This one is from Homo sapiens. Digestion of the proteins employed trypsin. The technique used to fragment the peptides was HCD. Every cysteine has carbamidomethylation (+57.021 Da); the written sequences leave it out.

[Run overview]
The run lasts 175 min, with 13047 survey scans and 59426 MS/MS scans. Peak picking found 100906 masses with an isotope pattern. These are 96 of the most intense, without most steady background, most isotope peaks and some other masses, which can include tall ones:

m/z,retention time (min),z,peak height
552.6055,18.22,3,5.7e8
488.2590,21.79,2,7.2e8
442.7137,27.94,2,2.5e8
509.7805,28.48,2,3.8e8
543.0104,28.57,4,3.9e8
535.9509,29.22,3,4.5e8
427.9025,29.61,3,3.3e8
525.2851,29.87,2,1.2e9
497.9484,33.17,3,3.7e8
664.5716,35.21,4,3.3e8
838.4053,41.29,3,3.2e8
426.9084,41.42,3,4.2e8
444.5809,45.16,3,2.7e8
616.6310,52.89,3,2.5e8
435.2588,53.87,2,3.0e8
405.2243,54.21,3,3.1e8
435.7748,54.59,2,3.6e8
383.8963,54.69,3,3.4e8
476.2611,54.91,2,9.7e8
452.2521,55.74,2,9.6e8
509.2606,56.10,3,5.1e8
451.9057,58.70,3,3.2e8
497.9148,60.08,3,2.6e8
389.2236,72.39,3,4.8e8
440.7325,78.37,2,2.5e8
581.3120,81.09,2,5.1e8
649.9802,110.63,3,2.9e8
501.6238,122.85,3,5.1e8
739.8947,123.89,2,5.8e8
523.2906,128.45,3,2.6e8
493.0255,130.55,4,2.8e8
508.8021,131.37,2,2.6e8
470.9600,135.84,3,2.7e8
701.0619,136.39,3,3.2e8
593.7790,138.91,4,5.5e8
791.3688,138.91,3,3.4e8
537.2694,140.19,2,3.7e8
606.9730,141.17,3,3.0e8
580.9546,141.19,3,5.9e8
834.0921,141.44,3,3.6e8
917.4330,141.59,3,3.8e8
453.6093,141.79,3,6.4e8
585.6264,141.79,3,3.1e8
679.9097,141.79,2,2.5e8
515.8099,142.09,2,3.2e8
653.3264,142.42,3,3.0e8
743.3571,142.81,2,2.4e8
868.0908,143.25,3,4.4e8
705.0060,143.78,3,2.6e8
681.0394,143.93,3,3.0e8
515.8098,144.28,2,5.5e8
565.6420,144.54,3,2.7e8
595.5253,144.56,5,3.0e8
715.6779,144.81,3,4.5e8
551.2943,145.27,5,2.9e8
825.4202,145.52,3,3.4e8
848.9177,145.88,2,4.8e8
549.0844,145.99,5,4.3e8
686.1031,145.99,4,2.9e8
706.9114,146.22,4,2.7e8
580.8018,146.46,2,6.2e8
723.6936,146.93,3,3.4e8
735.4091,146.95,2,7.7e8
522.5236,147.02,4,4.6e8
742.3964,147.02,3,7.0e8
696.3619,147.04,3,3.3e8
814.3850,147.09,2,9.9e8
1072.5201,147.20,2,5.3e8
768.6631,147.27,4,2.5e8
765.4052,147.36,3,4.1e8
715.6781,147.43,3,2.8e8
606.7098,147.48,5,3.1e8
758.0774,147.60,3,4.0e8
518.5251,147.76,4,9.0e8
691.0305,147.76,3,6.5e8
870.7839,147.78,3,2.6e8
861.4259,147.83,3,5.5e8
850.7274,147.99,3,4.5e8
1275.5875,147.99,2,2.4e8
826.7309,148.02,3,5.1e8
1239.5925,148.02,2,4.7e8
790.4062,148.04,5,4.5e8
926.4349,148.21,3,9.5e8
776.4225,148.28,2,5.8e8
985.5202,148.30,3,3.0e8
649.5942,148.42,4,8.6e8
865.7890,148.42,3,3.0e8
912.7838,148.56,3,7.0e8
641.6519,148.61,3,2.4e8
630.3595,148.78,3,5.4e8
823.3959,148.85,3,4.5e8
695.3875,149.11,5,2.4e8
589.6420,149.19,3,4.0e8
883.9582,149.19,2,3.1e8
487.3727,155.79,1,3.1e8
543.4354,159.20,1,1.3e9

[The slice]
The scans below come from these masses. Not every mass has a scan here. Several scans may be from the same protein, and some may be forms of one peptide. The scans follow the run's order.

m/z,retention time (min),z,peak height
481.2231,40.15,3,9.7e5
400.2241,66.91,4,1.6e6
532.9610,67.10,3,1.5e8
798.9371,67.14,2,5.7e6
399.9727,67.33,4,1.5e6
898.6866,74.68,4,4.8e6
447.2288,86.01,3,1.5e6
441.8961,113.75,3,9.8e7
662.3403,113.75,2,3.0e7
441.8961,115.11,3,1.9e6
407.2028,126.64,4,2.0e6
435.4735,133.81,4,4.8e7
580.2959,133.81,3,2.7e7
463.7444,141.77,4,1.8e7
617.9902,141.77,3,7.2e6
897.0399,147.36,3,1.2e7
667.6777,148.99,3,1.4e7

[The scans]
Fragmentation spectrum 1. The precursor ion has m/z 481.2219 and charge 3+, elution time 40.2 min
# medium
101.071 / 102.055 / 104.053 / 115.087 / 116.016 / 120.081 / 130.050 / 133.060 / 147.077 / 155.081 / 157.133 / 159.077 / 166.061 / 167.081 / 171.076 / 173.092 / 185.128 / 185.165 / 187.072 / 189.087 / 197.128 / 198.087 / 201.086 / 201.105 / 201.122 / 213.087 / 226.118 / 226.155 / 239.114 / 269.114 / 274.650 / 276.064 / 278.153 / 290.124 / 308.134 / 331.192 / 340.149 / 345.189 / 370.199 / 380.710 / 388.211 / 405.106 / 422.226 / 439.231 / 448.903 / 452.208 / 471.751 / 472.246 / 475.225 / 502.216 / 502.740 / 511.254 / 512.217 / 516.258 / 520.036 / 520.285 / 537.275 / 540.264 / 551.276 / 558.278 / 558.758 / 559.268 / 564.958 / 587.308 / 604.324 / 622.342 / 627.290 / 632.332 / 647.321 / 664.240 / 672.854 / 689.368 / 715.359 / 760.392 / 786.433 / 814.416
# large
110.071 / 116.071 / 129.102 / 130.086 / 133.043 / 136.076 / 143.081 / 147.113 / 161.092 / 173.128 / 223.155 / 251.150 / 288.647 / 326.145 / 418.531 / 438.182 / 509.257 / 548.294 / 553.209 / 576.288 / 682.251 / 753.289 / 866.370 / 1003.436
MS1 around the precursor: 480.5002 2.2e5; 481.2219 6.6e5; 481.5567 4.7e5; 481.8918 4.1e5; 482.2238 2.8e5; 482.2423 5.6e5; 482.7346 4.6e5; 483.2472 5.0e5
Best hit: STHLHLAEDCMK, probability 99%
Peak identities: 147.113 = y1, 278.153 = y2, 438.182 = y3, 553.209 = y4, 682.251 = y5, 753.289 = y6, 866.370 = y7, 1003.436 = y8, 502.216 = y8++, 558.758 = y9++, 627.290 = y10++, 418.531 = y10+++, 452.208 = y11+++, 189.087 = b2, 326.145 = b3, 439.231 = b4, 576.288 = b5, 288.647 = b5++, 689.368 = b6, 345.189 = b6++, 380.710 = b7++, 502.740 = b9++, 129.102 = y1-H2O, 130.086 = y1-NH3, 664.240 = y5-H2O, 171.076 = b2-H2O, 308.134 = b3-H2O, 558.278 = b5-H2O, 161.092 = a2, 548.294 = a5, 475.225 = precursor-H2O+++, 157.133 = LA-CO internal, 173.092 = AE-CO internal, 185.128 = LA internal, 201.086 = AE internal, 223.155 = HL-CO internal, 239.114 = TH internal, 251.150 = HL internal, 276.064 = DC internal, 388.211 = HLH internal, 405.106 = EDC internal, 102.055 = imm E, 104.053 = imm M, 110.071 = imm H, 133.043 = imm C(cam)

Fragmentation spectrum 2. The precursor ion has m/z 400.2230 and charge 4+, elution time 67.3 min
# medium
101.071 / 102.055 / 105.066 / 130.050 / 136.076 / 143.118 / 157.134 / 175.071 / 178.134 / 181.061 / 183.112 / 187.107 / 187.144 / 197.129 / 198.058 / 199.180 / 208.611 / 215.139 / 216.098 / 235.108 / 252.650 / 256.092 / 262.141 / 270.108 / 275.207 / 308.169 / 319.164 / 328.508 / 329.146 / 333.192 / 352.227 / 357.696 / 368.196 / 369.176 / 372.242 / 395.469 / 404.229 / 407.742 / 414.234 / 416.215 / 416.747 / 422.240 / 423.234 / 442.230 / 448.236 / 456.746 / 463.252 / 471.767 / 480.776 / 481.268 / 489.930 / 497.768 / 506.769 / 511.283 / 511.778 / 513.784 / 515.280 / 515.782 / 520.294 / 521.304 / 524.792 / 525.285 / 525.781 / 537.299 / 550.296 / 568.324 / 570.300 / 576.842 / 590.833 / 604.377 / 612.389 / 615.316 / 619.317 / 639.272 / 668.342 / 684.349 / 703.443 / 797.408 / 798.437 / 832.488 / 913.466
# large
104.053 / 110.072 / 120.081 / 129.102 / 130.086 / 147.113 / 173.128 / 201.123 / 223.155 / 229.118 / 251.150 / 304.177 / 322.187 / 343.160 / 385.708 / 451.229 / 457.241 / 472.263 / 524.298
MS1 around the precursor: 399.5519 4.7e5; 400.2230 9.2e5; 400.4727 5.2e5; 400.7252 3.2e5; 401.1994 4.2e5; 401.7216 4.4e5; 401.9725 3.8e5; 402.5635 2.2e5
Best hit: HIAEVSQEVTRSLK as its M+1 isotope, probability 99%
Peak identities: 147.113 = y1, 604.377 = y5, 703.443 = y6, 352.227 = y6++, 832.488 = y7, 416.747 = y7++, 480.776 = y8++, 524.298 = y9++, 251.150 = b2, 322.187 = b3, 451.229 = b4, 550.296 = b5, 319.164 = b6++, 129.102 = y1-H2O, 130.086 = y1-NH3, 407.742 = y7-H2O++, 471.767 = y8-H2O++, 472.263 = y8-NH3++, 515.782 = y9-NH3++, 304.177 = b3-H2O, 619.317 = b6-H2O, 223.155 = a2, 423.234 = a4, 395.469 = precursor-H2O++++, 101.071 = imm Q, 102.055 = imm E, 110.072 = imm H

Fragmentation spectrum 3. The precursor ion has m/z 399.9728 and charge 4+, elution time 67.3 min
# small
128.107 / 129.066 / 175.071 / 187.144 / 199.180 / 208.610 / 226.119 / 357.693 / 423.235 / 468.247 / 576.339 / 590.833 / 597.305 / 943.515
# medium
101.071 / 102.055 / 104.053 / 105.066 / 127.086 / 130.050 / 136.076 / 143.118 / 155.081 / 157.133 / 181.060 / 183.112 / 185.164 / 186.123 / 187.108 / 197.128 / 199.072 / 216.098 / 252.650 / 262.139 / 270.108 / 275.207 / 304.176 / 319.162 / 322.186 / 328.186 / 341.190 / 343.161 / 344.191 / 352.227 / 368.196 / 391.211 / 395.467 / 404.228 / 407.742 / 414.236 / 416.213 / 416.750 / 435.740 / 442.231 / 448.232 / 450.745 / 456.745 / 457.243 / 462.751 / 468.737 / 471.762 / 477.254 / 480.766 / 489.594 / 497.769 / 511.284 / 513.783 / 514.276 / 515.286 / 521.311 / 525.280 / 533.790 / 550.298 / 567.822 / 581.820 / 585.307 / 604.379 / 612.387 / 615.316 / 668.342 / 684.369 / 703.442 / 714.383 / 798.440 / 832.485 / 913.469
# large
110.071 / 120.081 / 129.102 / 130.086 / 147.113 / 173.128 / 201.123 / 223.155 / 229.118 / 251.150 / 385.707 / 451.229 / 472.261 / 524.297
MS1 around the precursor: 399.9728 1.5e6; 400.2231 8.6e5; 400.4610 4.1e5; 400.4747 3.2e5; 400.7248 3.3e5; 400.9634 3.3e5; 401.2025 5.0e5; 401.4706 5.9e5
Best hit: HIAEVSQEVTRSLK, probability 99%
Peak identities: 147.113 = y1, 604.379 = y5, 703.442 = y6, 352.227 = y6++, 832.485 = y7, 416.750 = y7++, 524.297 = y9++, 251.150 = b2, 322.186 = b3, 451.229 = b4, 226.119 = b4++, 550.298 = b5, 129.102 = y1-H2O, 130.086 = y1-NH3, 407.742 = y7-H2O++, 943.515 = y8-NH3, 472.261 = y8-NH3++, 515.286 = y9-H2O++, 304.176 = b3-H2O, 223.155 = a2, 423.235 = a4, 395.467 = precursor-H2O++++, 101.071 = imm Q, 102.055 = imm E, 110.071 = imm H

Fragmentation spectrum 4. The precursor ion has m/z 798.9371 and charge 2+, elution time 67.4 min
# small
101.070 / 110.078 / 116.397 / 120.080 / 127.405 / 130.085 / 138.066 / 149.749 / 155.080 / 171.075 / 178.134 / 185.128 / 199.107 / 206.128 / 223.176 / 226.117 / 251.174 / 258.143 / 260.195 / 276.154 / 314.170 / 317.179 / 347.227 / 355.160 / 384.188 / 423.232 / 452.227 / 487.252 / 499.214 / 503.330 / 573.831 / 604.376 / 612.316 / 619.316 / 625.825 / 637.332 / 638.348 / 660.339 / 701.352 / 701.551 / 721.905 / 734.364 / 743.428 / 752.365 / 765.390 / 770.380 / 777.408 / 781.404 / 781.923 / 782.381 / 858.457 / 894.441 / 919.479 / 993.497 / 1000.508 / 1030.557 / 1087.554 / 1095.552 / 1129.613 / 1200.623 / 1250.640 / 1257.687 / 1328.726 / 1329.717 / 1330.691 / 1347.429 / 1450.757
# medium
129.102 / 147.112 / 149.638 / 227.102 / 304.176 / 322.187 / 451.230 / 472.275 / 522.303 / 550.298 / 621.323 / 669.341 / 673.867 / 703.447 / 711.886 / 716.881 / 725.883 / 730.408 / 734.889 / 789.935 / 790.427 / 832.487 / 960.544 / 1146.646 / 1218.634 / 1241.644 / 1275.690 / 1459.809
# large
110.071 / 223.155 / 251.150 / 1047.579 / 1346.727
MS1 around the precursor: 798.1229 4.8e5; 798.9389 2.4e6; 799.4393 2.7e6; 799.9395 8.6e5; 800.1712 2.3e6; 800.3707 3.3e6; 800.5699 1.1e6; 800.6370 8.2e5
The same neutral mass as scan 3, at another charge and at about the same time. The peaks in common include scan 3's b2, b3, b4, b5, y1, y5, y6 and y7.
Best hit: HIAEVSQEVTRSLK, probability 99%
Peak identities: 147.112 = y1, 260.195 = y2, 347.227 = y3, 503.330 = y4, 604.376 = y5, 703.447 = y6, 832.487 = y7, 960.544 = y8, 1047.579 = y9, 1146.646 = y10, 573.831 = y10++, 1275.690 = y11, 638.348 = y11++, 1346.727 = y12, 673.867 = y12++, 1459.809 = y13, 730.408 = y13++, 251.150 = b2, 322.187 = b3, 451.230 = b4, 550.298 = b5, 637.332 = b6, 765.390 = b7, 993.497 = b9, 1250.640 = b11, 625.825 = b11++, 669.341 = b12++, 1450.757 = b13, 725.883 = b13++, 129.102 = y1-H2O, 130.085 = y1-NH3, 1030.557 = y9-NH3, 1129.613 = y10-NH3, 1257.687 = y11-H2O, 1328.726 = y12-H2O, 304.176 = b3-H2O, 619.316 = b6-H2O, 660.339 = b12-H2O++, 716.881 = b13-H2O++, 223.155 = a2, 423.232 = a4, 522.303 = a5, 789.935 = precursor-H2O++, 790.427 = precursor-NH3++, 185.128 = IA internal, 314.170 = IAE internal, 101.070 = imm Q, 110.071 = imm H

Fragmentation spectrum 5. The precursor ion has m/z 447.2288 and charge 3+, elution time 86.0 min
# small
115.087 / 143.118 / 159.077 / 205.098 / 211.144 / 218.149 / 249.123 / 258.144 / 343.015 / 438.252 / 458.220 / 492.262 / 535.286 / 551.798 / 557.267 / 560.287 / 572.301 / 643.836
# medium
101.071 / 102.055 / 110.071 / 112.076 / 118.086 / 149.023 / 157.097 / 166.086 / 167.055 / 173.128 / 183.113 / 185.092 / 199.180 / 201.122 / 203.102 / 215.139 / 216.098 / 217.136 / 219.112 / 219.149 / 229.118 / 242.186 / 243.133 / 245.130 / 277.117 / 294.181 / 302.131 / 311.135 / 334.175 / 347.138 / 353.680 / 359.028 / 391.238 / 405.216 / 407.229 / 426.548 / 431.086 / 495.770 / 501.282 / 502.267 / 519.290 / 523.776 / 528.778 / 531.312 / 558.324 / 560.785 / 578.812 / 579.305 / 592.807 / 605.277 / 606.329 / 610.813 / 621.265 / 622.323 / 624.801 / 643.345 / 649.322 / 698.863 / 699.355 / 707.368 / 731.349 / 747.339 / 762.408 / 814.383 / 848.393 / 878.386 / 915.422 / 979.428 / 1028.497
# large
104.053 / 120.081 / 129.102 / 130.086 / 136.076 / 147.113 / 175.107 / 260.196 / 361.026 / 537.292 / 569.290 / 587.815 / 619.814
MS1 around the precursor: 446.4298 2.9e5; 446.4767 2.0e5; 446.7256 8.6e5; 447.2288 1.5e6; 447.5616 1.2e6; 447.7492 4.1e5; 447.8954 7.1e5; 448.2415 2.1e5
Best hit: TTM[+15.9949]RDLSQMLK, probability 99%
Peak identities: 147.113 = y1, 260.196 = y2, 391.238 = y3, 519.290 = y4, 606.329 = y5, 495.770 = y8++, 569.290 = y9++, 619.814 = y10++, 203.102 = b2, 621.265 = b5, 311.135 = b5++, 129.102 = y1-H2O, 130.086 = y1-NH3, 242.186 = y2-H2O, 501.282 = y4-H2O, 502.267 = y4-NH3, 537.292 = y9-CH4SO++, 560.287 = y9-H2O++, 587.815 = y10-CH4SO++, 610.813 = y10-H2O++, 185.092 = b2-H2O, 557.267 = b5-CH4SO, 302.131 = b5-H2O++, 175.107 = a2, 347.138 = SQM internal, 101.071 = imm Q, 104.053 = imm M, 560.785 = y9-H2O++ isotope

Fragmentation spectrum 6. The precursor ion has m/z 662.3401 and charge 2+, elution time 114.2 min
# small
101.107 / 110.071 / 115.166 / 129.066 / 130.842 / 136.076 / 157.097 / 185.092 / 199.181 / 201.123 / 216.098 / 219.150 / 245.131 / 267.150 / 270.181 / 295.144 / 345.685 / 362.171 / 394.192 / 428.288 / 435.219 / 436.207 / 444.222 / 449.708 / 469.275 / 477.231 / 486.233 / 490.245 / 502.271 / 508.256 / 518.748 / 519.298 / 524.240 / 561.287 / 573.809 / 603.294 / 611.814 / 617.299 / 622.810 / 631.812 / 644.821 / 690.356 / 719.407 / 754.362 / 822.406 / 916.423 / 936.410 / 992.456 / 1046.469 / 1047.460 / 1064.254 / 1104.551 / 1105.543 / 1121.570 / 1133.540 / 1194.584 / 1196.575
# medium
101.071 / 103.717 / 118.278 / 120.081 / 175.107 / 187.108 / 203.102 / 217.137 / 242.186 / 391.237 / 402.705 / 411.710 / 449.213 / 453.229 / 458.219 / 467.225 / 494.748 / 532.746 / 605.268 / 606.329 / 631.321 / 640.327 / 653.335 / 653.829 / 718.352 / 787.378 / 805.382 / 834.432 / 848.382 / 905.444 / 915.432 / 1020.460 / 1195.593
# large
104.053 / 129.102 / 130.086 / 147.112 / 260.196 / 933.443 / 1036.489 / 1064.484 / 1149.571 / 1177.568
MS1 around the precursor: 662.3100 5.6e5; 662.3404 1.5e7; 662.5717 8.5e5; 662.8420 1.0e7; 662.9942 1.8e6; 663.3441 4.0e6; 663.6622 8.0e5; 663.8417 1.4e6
Relative to scan 5, this peptide measures about 16.00 Da lighter. Shared peaks include that scan's b2, y1, y2, y3, y4 and y5. Shifted by that mass, divided by the ion's charge: scan 5's b5 to 605.268, y9++ to 561.287, y10++ to 611.814.
Best hit: TTMRDLSQMLK, probability 99%
Peak identities: 147.112 = y1, 260.196 = y2, 391.237 = y3, 519.298 = y4, 606.329 = y5, 719.407 = y6, 834.432 = y7, 1121.570 = y9, 561.287 = y9++, 611.814 = y10++, 203.102 = b2, 490.245 = b4, 605.268 = b5, 718.352 = b6, 805.382 = b7, 933.443 = b8, 467.225 = b8++, 1064.484 = b9, 532.746 = b9++, 1177.568 = b10, 129.102 = y1-H2O, 130.086 = y1-NH3, 242.186 = y2-H2O, 502.271 = y4-NH3, 1104.551 = y9-NH3, 603.294 = y10-NH3++, 185.092 = b2-H2O, 787.378 = b7-H2O, 394.192 = b7-H2O++, 915.432 = b8-H2O, 916.423 = b8-NH3, 458.219 = b8-H2O++, 1046.469 = b9-H2O, 1047.460 = b9-NH3, 524.240 = b9-NH3++, 175.107 = a2, 690.356 = a6, 905.444 = a8, 1036.489 = a9, 1149.571 = a10, 653.335 = precursor-H2O++, 653.829 = precursor-NH3++, 201.123 = LS internal, 216.098 = SQ internal, 217.137 = ML-CO internal, 245.131 = ML internal, 101.071 = imm Q, 101.107 = imm K, 104.053 = imm M

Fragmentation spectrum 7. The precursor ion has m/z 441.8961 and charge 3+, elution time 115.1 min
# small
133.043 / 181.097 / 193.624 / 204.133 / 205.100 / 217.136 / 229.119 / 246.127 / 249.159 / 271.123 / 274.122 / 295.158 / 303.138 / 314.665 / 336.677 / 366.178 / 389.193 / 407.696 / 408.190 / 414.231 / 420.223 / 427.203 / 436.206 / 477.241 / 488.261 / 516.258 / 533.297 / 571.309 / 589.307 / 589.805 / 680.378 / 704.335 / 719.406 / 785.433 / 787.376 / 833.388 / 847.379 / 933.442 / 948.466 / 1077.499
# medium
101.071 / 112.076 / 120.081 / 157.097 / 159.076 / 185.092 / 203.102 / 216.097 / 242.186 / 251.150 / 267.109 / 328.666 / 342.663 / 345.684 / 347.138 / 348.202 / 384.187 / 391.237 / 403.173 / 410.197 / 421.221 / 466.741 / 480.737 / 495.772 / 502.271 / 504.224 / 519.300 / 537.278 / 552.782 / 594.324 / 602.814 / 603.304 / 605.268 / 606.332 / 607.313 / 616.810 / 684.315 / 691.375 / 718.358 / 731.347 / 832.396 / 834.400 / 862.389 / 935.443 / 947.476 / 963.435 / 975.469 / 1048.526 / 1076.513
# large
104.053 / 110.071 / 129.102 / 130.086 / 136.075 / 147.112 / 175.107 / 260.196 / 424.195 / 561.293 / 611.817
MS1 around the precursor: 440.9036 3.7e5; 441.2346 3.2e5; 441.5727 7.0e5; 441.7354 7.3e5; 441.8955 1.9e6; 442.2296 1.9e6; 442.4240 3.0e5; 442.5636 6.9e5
Same neutral mass as scan 6, at another charge. Shared peaks include scan 6's y1, y2, y3, y4, y5, y6, y9++ and y10++.
Best hit: TTMRDLSQMLK, probability 99%
Peak identities: 147.112 = y1, 260.196 = y2, 391.237 = y3, 519.300 = y4, 606.332 = y5, 719.406 = y6, 495.772 = y8++, 561.293 = y9++, 611.817 = y10++, 203.102 = b2, 605.268 = b5, 303.138 = b5++, 718.358 = b6, 933.442 = b8, 129.102 = y1-H2O, 130.086 = y1-NH3, 242.186 = y2-H2O, 502.271 = y4-NH3, 295.158 = y5-NH3++, 552.782 = y9-NH3++, 602.814 = y10-H2O++, 603.304 = y10-NH3++, 185.092 = b2-H2O, 787.376 = b7-H2O, 175.107 = a2, 216.097 = SQ internal, 229.119 = DL internal, 347.138 = SQM internal, 389.193 = TMR internal, 403.173 = MRD internal, 504.224 = TMRD internal, 516.258 = MRDL internal, 101.071 = imm Q, 104.053 = imm M

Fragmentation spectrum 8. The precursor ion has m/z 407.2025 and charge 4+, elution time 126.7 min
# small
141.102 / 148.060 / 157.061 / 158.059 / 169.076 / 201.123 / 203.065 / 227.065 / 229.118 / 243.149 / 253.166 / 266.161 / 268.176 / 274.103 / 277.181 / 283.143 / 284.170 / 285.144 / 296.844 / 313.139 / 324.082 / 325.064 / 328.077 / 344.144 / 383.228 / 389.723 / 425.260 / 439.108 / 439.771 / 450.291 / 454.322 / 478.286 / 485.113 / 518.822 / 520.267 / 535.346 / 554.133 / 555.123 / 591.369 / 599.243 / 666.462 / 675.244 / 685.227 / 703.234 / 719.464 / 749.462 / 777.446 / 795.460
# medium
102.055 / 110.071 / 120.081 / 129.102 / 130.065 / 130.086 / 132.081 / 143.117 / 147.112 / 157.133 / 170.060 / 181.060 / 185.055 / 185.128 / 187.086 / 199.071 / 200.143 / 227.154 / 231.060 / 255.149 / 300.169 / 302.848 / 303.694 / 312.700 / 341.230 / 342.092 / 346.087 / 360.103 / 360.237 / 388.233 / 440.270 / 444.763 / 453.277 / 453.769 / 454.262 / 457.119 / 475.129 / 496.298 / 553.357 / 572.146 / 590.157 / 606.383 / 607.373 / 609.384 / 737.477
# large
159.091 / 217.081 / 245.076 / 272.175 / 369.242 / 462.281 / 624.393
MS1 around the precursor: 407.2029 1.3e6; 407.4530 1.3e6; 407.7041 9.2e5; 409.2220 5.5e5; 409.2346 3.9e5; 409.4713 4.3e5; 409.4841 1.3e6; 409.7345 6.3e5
Best hit: DEDDDLWIALRHK, probability 99%
Peak identities: 147.112 = y1, 284.170 = y2, 440.270 = y3, 553.357 = y4, 277.181 = y4++, 624.393 = y5, 312.700 = y5++, 737.477 = y6, 369.242 = y6++, 462.281 = y7++, 518.822 = y8++, 245.076 = b2, 360.103 = b3, 475.129 = b4, 590.157 = b5, 703.234 = b6, 129.102 = y1-H2O, 130.086 = y1-NH3, 266.161 = y2-H2O, 535.346 = y4-H2O, 453.769 = y7-NH3++, 227.065 = b2-H2O, 342.092 = b3-H2O, 457.119 = b4-H2O, 572.146 = b5-H2O, 685.227 = b6-H2O, 217.081 = a2, 675.244 = a6, 157.133 = IA-CO internal, 185.128 = IA internal, 201.123 = DL-CO internal, 203.065 = DD-CO internal, 229.118 = DL internal, 231.060 = DD internal, 272.175 = LW-CO internal, 300.169 = LW internal, 341.230 = ALR internal, 344.144 = DDL internal, 346.087 = DDD internal, 478.286 = ALRH internal, 102.055 = imm E, 110.071 = imm H, 159.091 = imm W

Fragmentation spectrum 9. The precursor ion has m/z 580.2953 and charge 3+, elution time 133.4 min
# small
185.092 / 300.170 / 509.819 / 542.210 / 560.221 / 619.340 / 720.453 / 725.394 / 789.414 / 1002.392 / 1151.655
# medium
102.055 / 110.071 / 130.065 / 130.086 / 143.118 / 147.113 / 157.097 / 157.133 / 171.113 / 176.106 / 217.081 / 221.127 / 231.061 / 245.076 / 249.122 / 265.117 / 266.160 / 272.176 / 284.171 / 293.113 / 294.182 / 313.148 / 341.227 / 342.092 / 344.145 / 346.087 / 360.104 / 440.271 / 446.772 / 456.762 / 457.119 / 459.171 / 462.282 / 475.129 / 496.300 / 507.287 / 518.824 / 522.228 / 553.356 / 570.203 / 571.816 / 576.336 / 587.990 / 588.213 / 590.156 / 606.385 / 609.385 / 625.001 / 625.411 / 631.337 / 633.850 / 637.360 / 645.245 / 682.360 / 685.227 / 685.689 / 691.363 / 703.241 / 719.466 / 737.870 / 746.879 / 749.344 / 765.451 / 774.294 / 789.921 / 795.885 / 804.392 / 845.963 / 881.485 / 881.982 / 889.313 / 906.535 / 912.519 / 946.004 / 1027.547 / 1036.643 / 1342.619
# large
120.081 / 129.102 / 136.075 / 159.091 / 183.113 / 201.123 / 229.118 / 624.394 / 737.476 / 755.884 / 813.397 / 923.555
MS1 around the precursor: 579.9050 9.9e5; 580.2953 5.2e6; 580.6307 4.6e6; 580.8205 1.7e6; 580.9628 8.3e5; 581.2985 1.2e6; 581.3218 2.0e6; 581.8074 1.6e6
Compared with scan 8, this peptide measures about 113.08 Da heavier. Shared peaks include that scan's y1, y2, y3, y4, y5, y6, y7++ and y8++. Shifted by that mass: that scan's b4 to 588.213 (b5 here), b5 to 703.241 (b6 here).
Best hit: LDEDDDLWIALRHK, probability 99%
Peak identities: 147.113 = y1, 284.171 = y2, 440.271 = y3, 553.356 = y4, 624.394 = y5, 737.476 = y6, 923.555 = y7, 462.282 = y7++, 1036.643 = y8, 518.824 = y8++, 1151.655 = y9, 576.336 = y9++, 633.850 = y10++, 691.363 = y11++, 755.884 = y12++, 813.397 = y13++, 229.118 = b2, 588.213 = b5, 703.241 = b6, 129.102 = y1-H2O, 130.086 = y1-NH3, 266.160 = y2-H2O, 720.453 = y6-NH3, 906.535 = y7-NH3, 682.360 = y11-H2O++, 746.879 = y12-H2O++, 804.392 = y13-H2O++, 570.203 = b5-H2O, 685.227 = b6-H2O, 201.123 = a2, 560.221 = a5, 217.081 = DE-CO internal, 231.061 = DD internal, 245.076 = DE internal, 272.176 = LW-CO internal, 300.170 = LW internal, 341.227 = ALR internal, 342.092 = DED-H2O internal, 344.145 = DDL internal, 346.087 = DDD internal, 360.104 = DED internal, 459.171 = DDDL internal, 475.129 = DEDD internal, 102.055 = imm E, 110.071 = imm H, 159.091 = imm W

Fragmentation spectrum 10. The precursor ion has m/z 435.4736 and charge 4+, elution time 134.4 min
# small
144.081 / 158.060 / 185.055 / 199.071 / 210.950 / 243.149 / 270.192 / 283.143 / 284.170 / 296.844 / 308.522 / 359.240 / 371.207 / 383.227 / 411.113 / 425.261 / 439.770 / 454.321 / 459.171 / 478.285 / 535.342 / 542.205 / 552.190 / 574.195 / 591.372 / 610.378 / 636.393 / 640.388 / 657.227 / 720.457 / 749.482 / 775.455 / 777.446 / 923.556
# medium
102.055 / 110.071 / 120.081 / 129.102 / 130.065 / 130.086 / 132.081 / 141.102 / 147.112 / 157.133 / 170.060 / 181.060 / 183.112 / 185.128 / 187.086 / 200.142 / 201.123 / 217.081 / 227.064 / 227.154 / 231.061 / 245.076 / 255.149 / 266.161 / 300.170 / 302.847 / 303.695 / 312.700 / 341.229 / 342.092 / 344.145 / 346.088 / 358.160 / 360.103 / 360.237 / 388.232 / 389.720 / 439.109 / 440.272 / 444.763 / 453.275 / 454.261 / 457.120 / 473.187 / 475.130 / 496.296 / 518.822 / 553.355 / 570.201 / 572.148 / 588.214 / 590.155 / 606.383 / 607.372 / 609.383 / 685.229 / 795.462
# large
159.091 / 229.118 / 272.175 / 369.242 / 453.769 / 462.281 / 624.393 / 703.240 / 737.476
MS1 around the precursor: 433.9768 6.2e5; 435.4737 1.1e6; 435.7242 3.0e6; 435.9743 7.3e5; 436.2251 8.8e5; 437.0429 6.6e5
Same neutral mass as scan 9, at another charge. Recurring here: scan 9's y2, y3, y4, y5, y6, y7, y7++ and y8++.
Best hit: LDEDDDLWIALRHK, probability 99%
Peak identities: 147.112 = y1, 284.170 = y2, 440.272 = y3, 553.355 = y4, 624.393 = y5, 312.700 = y5++, 737.476 = y6, 369.242 = y6++, 923.556 = y7, 462.281 = y7++, 308.522 = y7+++, 518.822 = y8++, 229.118 = b2, 358.160 = b3, 473.187 = b4, 588.214 = b5, 703.240 = b6, 129.102 = y1-H2O, 130.086 = y1-NH3, 266.161 = y2-H2O, 535.342 = y4-H2O, 453.769 = y7-NH3++, 570.201 = b5-H2O, 685.229 = b6-H2O, 201.123 = a2, 157.133 = IA-CO internal, 185.128 = IA internal, 217.081 = DE-CO internal, 227.064 = DE-H2O internal, 231.061 = DD internal, 245.076 = DE internal, 270.192 = LR internal, 272.175 = LW-CO internal, 300.170 = LW internal, 341.229 = ALR internal, 342.092 = DED-H2O internal, 344.145 = DDL internal, 346.088 = DDD internal, 360.103 = DED internal, 371.207 = WIA internal, 459.171 = DDDL internal, 475.130 = DEDD internal, 478.285 = ALRH internal, 102.055 = imm E, 110.071 = imm H, 159.091 = imm W

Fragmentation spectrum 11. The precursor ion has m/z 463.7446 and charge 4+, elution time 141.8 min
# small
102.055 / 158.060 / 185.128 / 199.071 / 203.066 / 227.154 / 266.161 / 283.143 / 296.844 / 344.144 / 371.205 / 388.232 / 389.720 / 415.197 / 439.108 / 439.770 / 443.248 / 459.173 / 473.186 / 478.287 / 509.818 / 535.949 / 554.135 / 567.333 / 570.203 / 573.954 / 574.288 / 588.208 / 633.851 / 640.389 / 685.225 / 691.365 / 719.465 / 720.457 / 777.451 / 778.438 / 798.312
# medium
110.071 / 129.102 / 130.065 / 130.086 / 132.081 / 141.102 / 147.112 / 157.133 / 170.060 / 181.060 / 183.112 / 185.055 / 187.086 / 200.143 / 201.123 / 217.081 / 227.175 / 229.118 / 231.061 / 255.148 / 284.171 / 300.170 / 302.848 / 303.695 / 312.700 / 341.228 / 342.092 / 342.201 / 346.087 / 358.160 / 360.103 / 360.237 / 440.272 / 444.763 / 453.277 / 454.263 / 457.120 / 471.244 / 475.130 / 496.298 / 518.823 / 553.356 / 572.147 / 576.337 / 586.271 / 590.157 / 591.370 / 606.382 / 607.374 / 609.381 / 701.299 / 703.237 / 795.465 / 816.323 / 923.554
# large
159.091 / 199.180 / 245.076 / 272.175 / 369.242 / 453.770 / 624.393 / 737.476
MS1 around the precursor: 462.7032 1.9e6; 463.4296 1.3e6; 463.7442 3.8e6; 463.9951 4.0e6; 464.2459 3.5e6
Compared with scan 10, the neutral mass is about 113.08 Da heavier. Recurring here: scan 10's y3, y4, y5, y5++, y6, y6++, y7 and y8++. Shifted by that mass: that scan's b2 to 342.201 (b3 here), b3 to 471.244 (b4 here), b4 to 586.271 (b5 here), b5 to 701.299 (b6 here), b6 to 816.323 (b7 here).
Best hit: LLDEDDDLWIALRHK, probability 99%
Peak identities: 147.112 = y1, 284.171 = y2, 440.272 = y3, 553.356 = y4, 624.393 = y5, 312.700 = y5++, 737.476 = y6, 369.242 = y6++, 923.554 = y7, 518.823 = y8++, 576.337 = y9++, 633.851 = y10++, 691.365 = y11++, 227.175 = b2, 342.201 = b3, 471.244 = b4, 586.271 = b5, 701.299 = b6, 816.323 = b7, 129.102 = y1-H2O, 130.086 = y1-NH3, 266.161 = y2-H2O, 453.770 = y7-NH3++, 567.333 = y9-H2O++, 798.312 = b7-H2O, 199.180 = a2, 443.248 = a4, 157.133 = IA-CO internal, 185.128 = IA internal, 201.123 = LD-CO internal, 203.066 = DD-CO internal, 217.081 = DE-CO internal, 229.118 = LD internal, 231.061 = DD internal, 245.076 = DE internal, 272.175 = LW-CO internal, 300.170 = LW internal, 341.228 = ALR internal, 342.092 = DED-H2O internal, 344.144 = DDL internal, 346.087 = DDD internal, 358.160 = LDE internal, 360.103 = DED internal, 371.205 = WIA internal, 415.197 = DLW internal, 459.173 = DDDL internal, 473.186 = LDED internal, 475.130 = DEDD internal, 478.287 = ALRH internal, 102.055 = imm E, 110.071 = imm H, 159.091 = imm W

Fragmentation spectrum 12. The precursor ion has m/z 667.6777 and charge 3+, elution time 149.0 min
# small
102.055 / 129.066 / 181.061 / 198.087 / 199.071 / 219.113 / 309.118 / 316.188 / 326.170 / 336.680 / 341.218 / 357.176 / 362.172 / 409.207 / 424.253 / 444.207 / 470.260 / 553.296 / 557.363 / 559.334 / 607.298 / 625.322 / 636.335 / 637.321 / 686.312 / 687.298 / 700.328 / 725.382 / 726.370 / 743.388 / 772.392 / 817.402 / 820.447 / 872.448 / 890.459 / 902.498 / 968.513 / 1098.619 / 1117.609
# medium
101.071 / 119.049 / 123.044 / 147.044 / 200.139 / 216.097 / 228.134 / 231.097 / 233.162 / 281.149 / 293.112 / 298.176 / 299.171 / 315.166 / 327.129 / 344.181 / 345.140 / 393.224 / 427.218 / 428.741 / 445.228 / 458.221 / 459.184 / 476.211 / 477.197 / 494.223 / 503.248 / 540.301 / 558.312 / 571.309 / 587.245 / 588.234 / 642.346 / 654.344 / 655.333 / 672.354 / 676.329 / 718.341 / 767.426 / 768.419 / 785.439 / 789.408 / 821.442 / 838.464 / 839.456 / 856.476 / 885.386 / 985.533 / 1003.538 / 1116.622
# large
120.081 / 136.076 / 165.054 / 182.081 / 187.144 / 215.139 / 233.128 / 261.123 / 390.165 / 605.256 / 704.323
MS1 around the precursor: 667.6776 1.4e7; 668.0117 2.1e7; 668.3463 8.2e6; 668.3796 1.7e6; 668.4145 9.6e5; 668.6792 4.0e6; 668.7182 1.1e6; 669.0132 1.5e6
Best hit: TLTEINIAFLPYESQVY, probability 99%
Peak identities: 182.081 = y1, 281.149 = y2, 409.207 = y3, 215.139 = b2, 316.188 = b3, 445.228 = b4, 558.312 = b5, 672.354 = b6, 785.439 = b7, 856.476 = b8, 1003.538 = b9, 1116.622 = b10, 298.176 = b3-H2O, 427.218 = b4-H2O, 540.301 = b5-H2O, 654.344 = b6-H2O, 655.333 = b6-NH3, 767.426 = b7-H2O, 768.419 = b7-NH3, 838.464 = b8-H2O, 839.456 = b8-NH3, 985.533 = b9-H2O, 1098.619 = b10-H2O, 187.144 = a2, 198.087 = SQ-H2O internal, 200.139 = IN-CO internal, 216.097 = SQ internal, 219.113 = AF internal, 228.134 = IN internal, 231.097 = TE internal, 233.128 = PY-CO internal, 261.123 = PY internal, 293.112 = YE internal, 299.171 = NIA internal, 315.166 = SQV internal, 326.170 = LTE-H2O internal, 327.129 = ESQ-H2O internal, 341.218 = INI internal, 344.181 = LTE internal, 345.140 = ESQ internal, 357.176 = EIN internal, 390.165 = PYE internal, 444.207 = ESQV internal, 458.221 = TEIN internal, 470.260 = EINI internal, 477.197 = PYES internal, 503.248 = LPYE internal, 605.256 = PYESQ internal, 704.323 = PYESQV internal, 101.071 = imm Q, 102.055 = imm E, 120.081 = imm F, 136.076 = imm Y

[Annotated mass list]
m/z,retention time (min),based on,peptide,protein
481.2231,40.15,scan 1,STHLHLAEDCMK,STXBP1
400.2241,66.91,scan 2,HIAEVSQEVTRSLK as its M+1 isotope,STXBP1
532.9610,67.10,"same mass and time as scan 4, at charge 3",HIAEVSQEVTRSLK,STXBP1
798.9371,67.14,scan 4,HIAEVSQEVTRSLK,STXBP1
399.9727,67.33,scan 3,HIAEVSQEVTRSLK,STXBP1
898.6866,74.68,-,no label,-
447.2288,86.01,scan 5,TTM[+15.9949]RDLSQMLK,STXBP1
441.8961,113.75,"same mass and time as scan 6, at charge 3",TTMRDLSQMLK,STXBP1
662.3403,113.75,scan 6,TTMRDLSQMLK,STXBP1
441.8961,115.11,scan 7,TTMRDLSQMLK,STXBP1
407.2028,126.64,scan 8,DEDDDLWIALRHK,STXBP1
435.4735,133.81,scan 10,LDEDDDLWIALRHK,STXBP1
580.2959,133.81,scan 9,LDEDDDLWIALRHK,STXBP1
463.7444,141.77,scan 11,LLDEDDDLWIALRHK,STXBP1
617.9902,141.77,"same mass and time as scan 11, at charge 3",LLDEDDDLWIALRHK,STXBP1
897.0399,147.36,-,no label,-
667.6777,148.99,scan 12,TLTEINIAFLPYESQVY,STXBP1

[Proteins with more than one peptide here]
- Scans 1, 2, 3, 4, 5, 6, 7, 8, 9, 10, 11 and 12: 7 peptides of Syntaxin-binding protein 1 (STXBP1, P61764). These scans cover residues 129-145, 280-308, 322-332 and 345-356 of its 594 residues.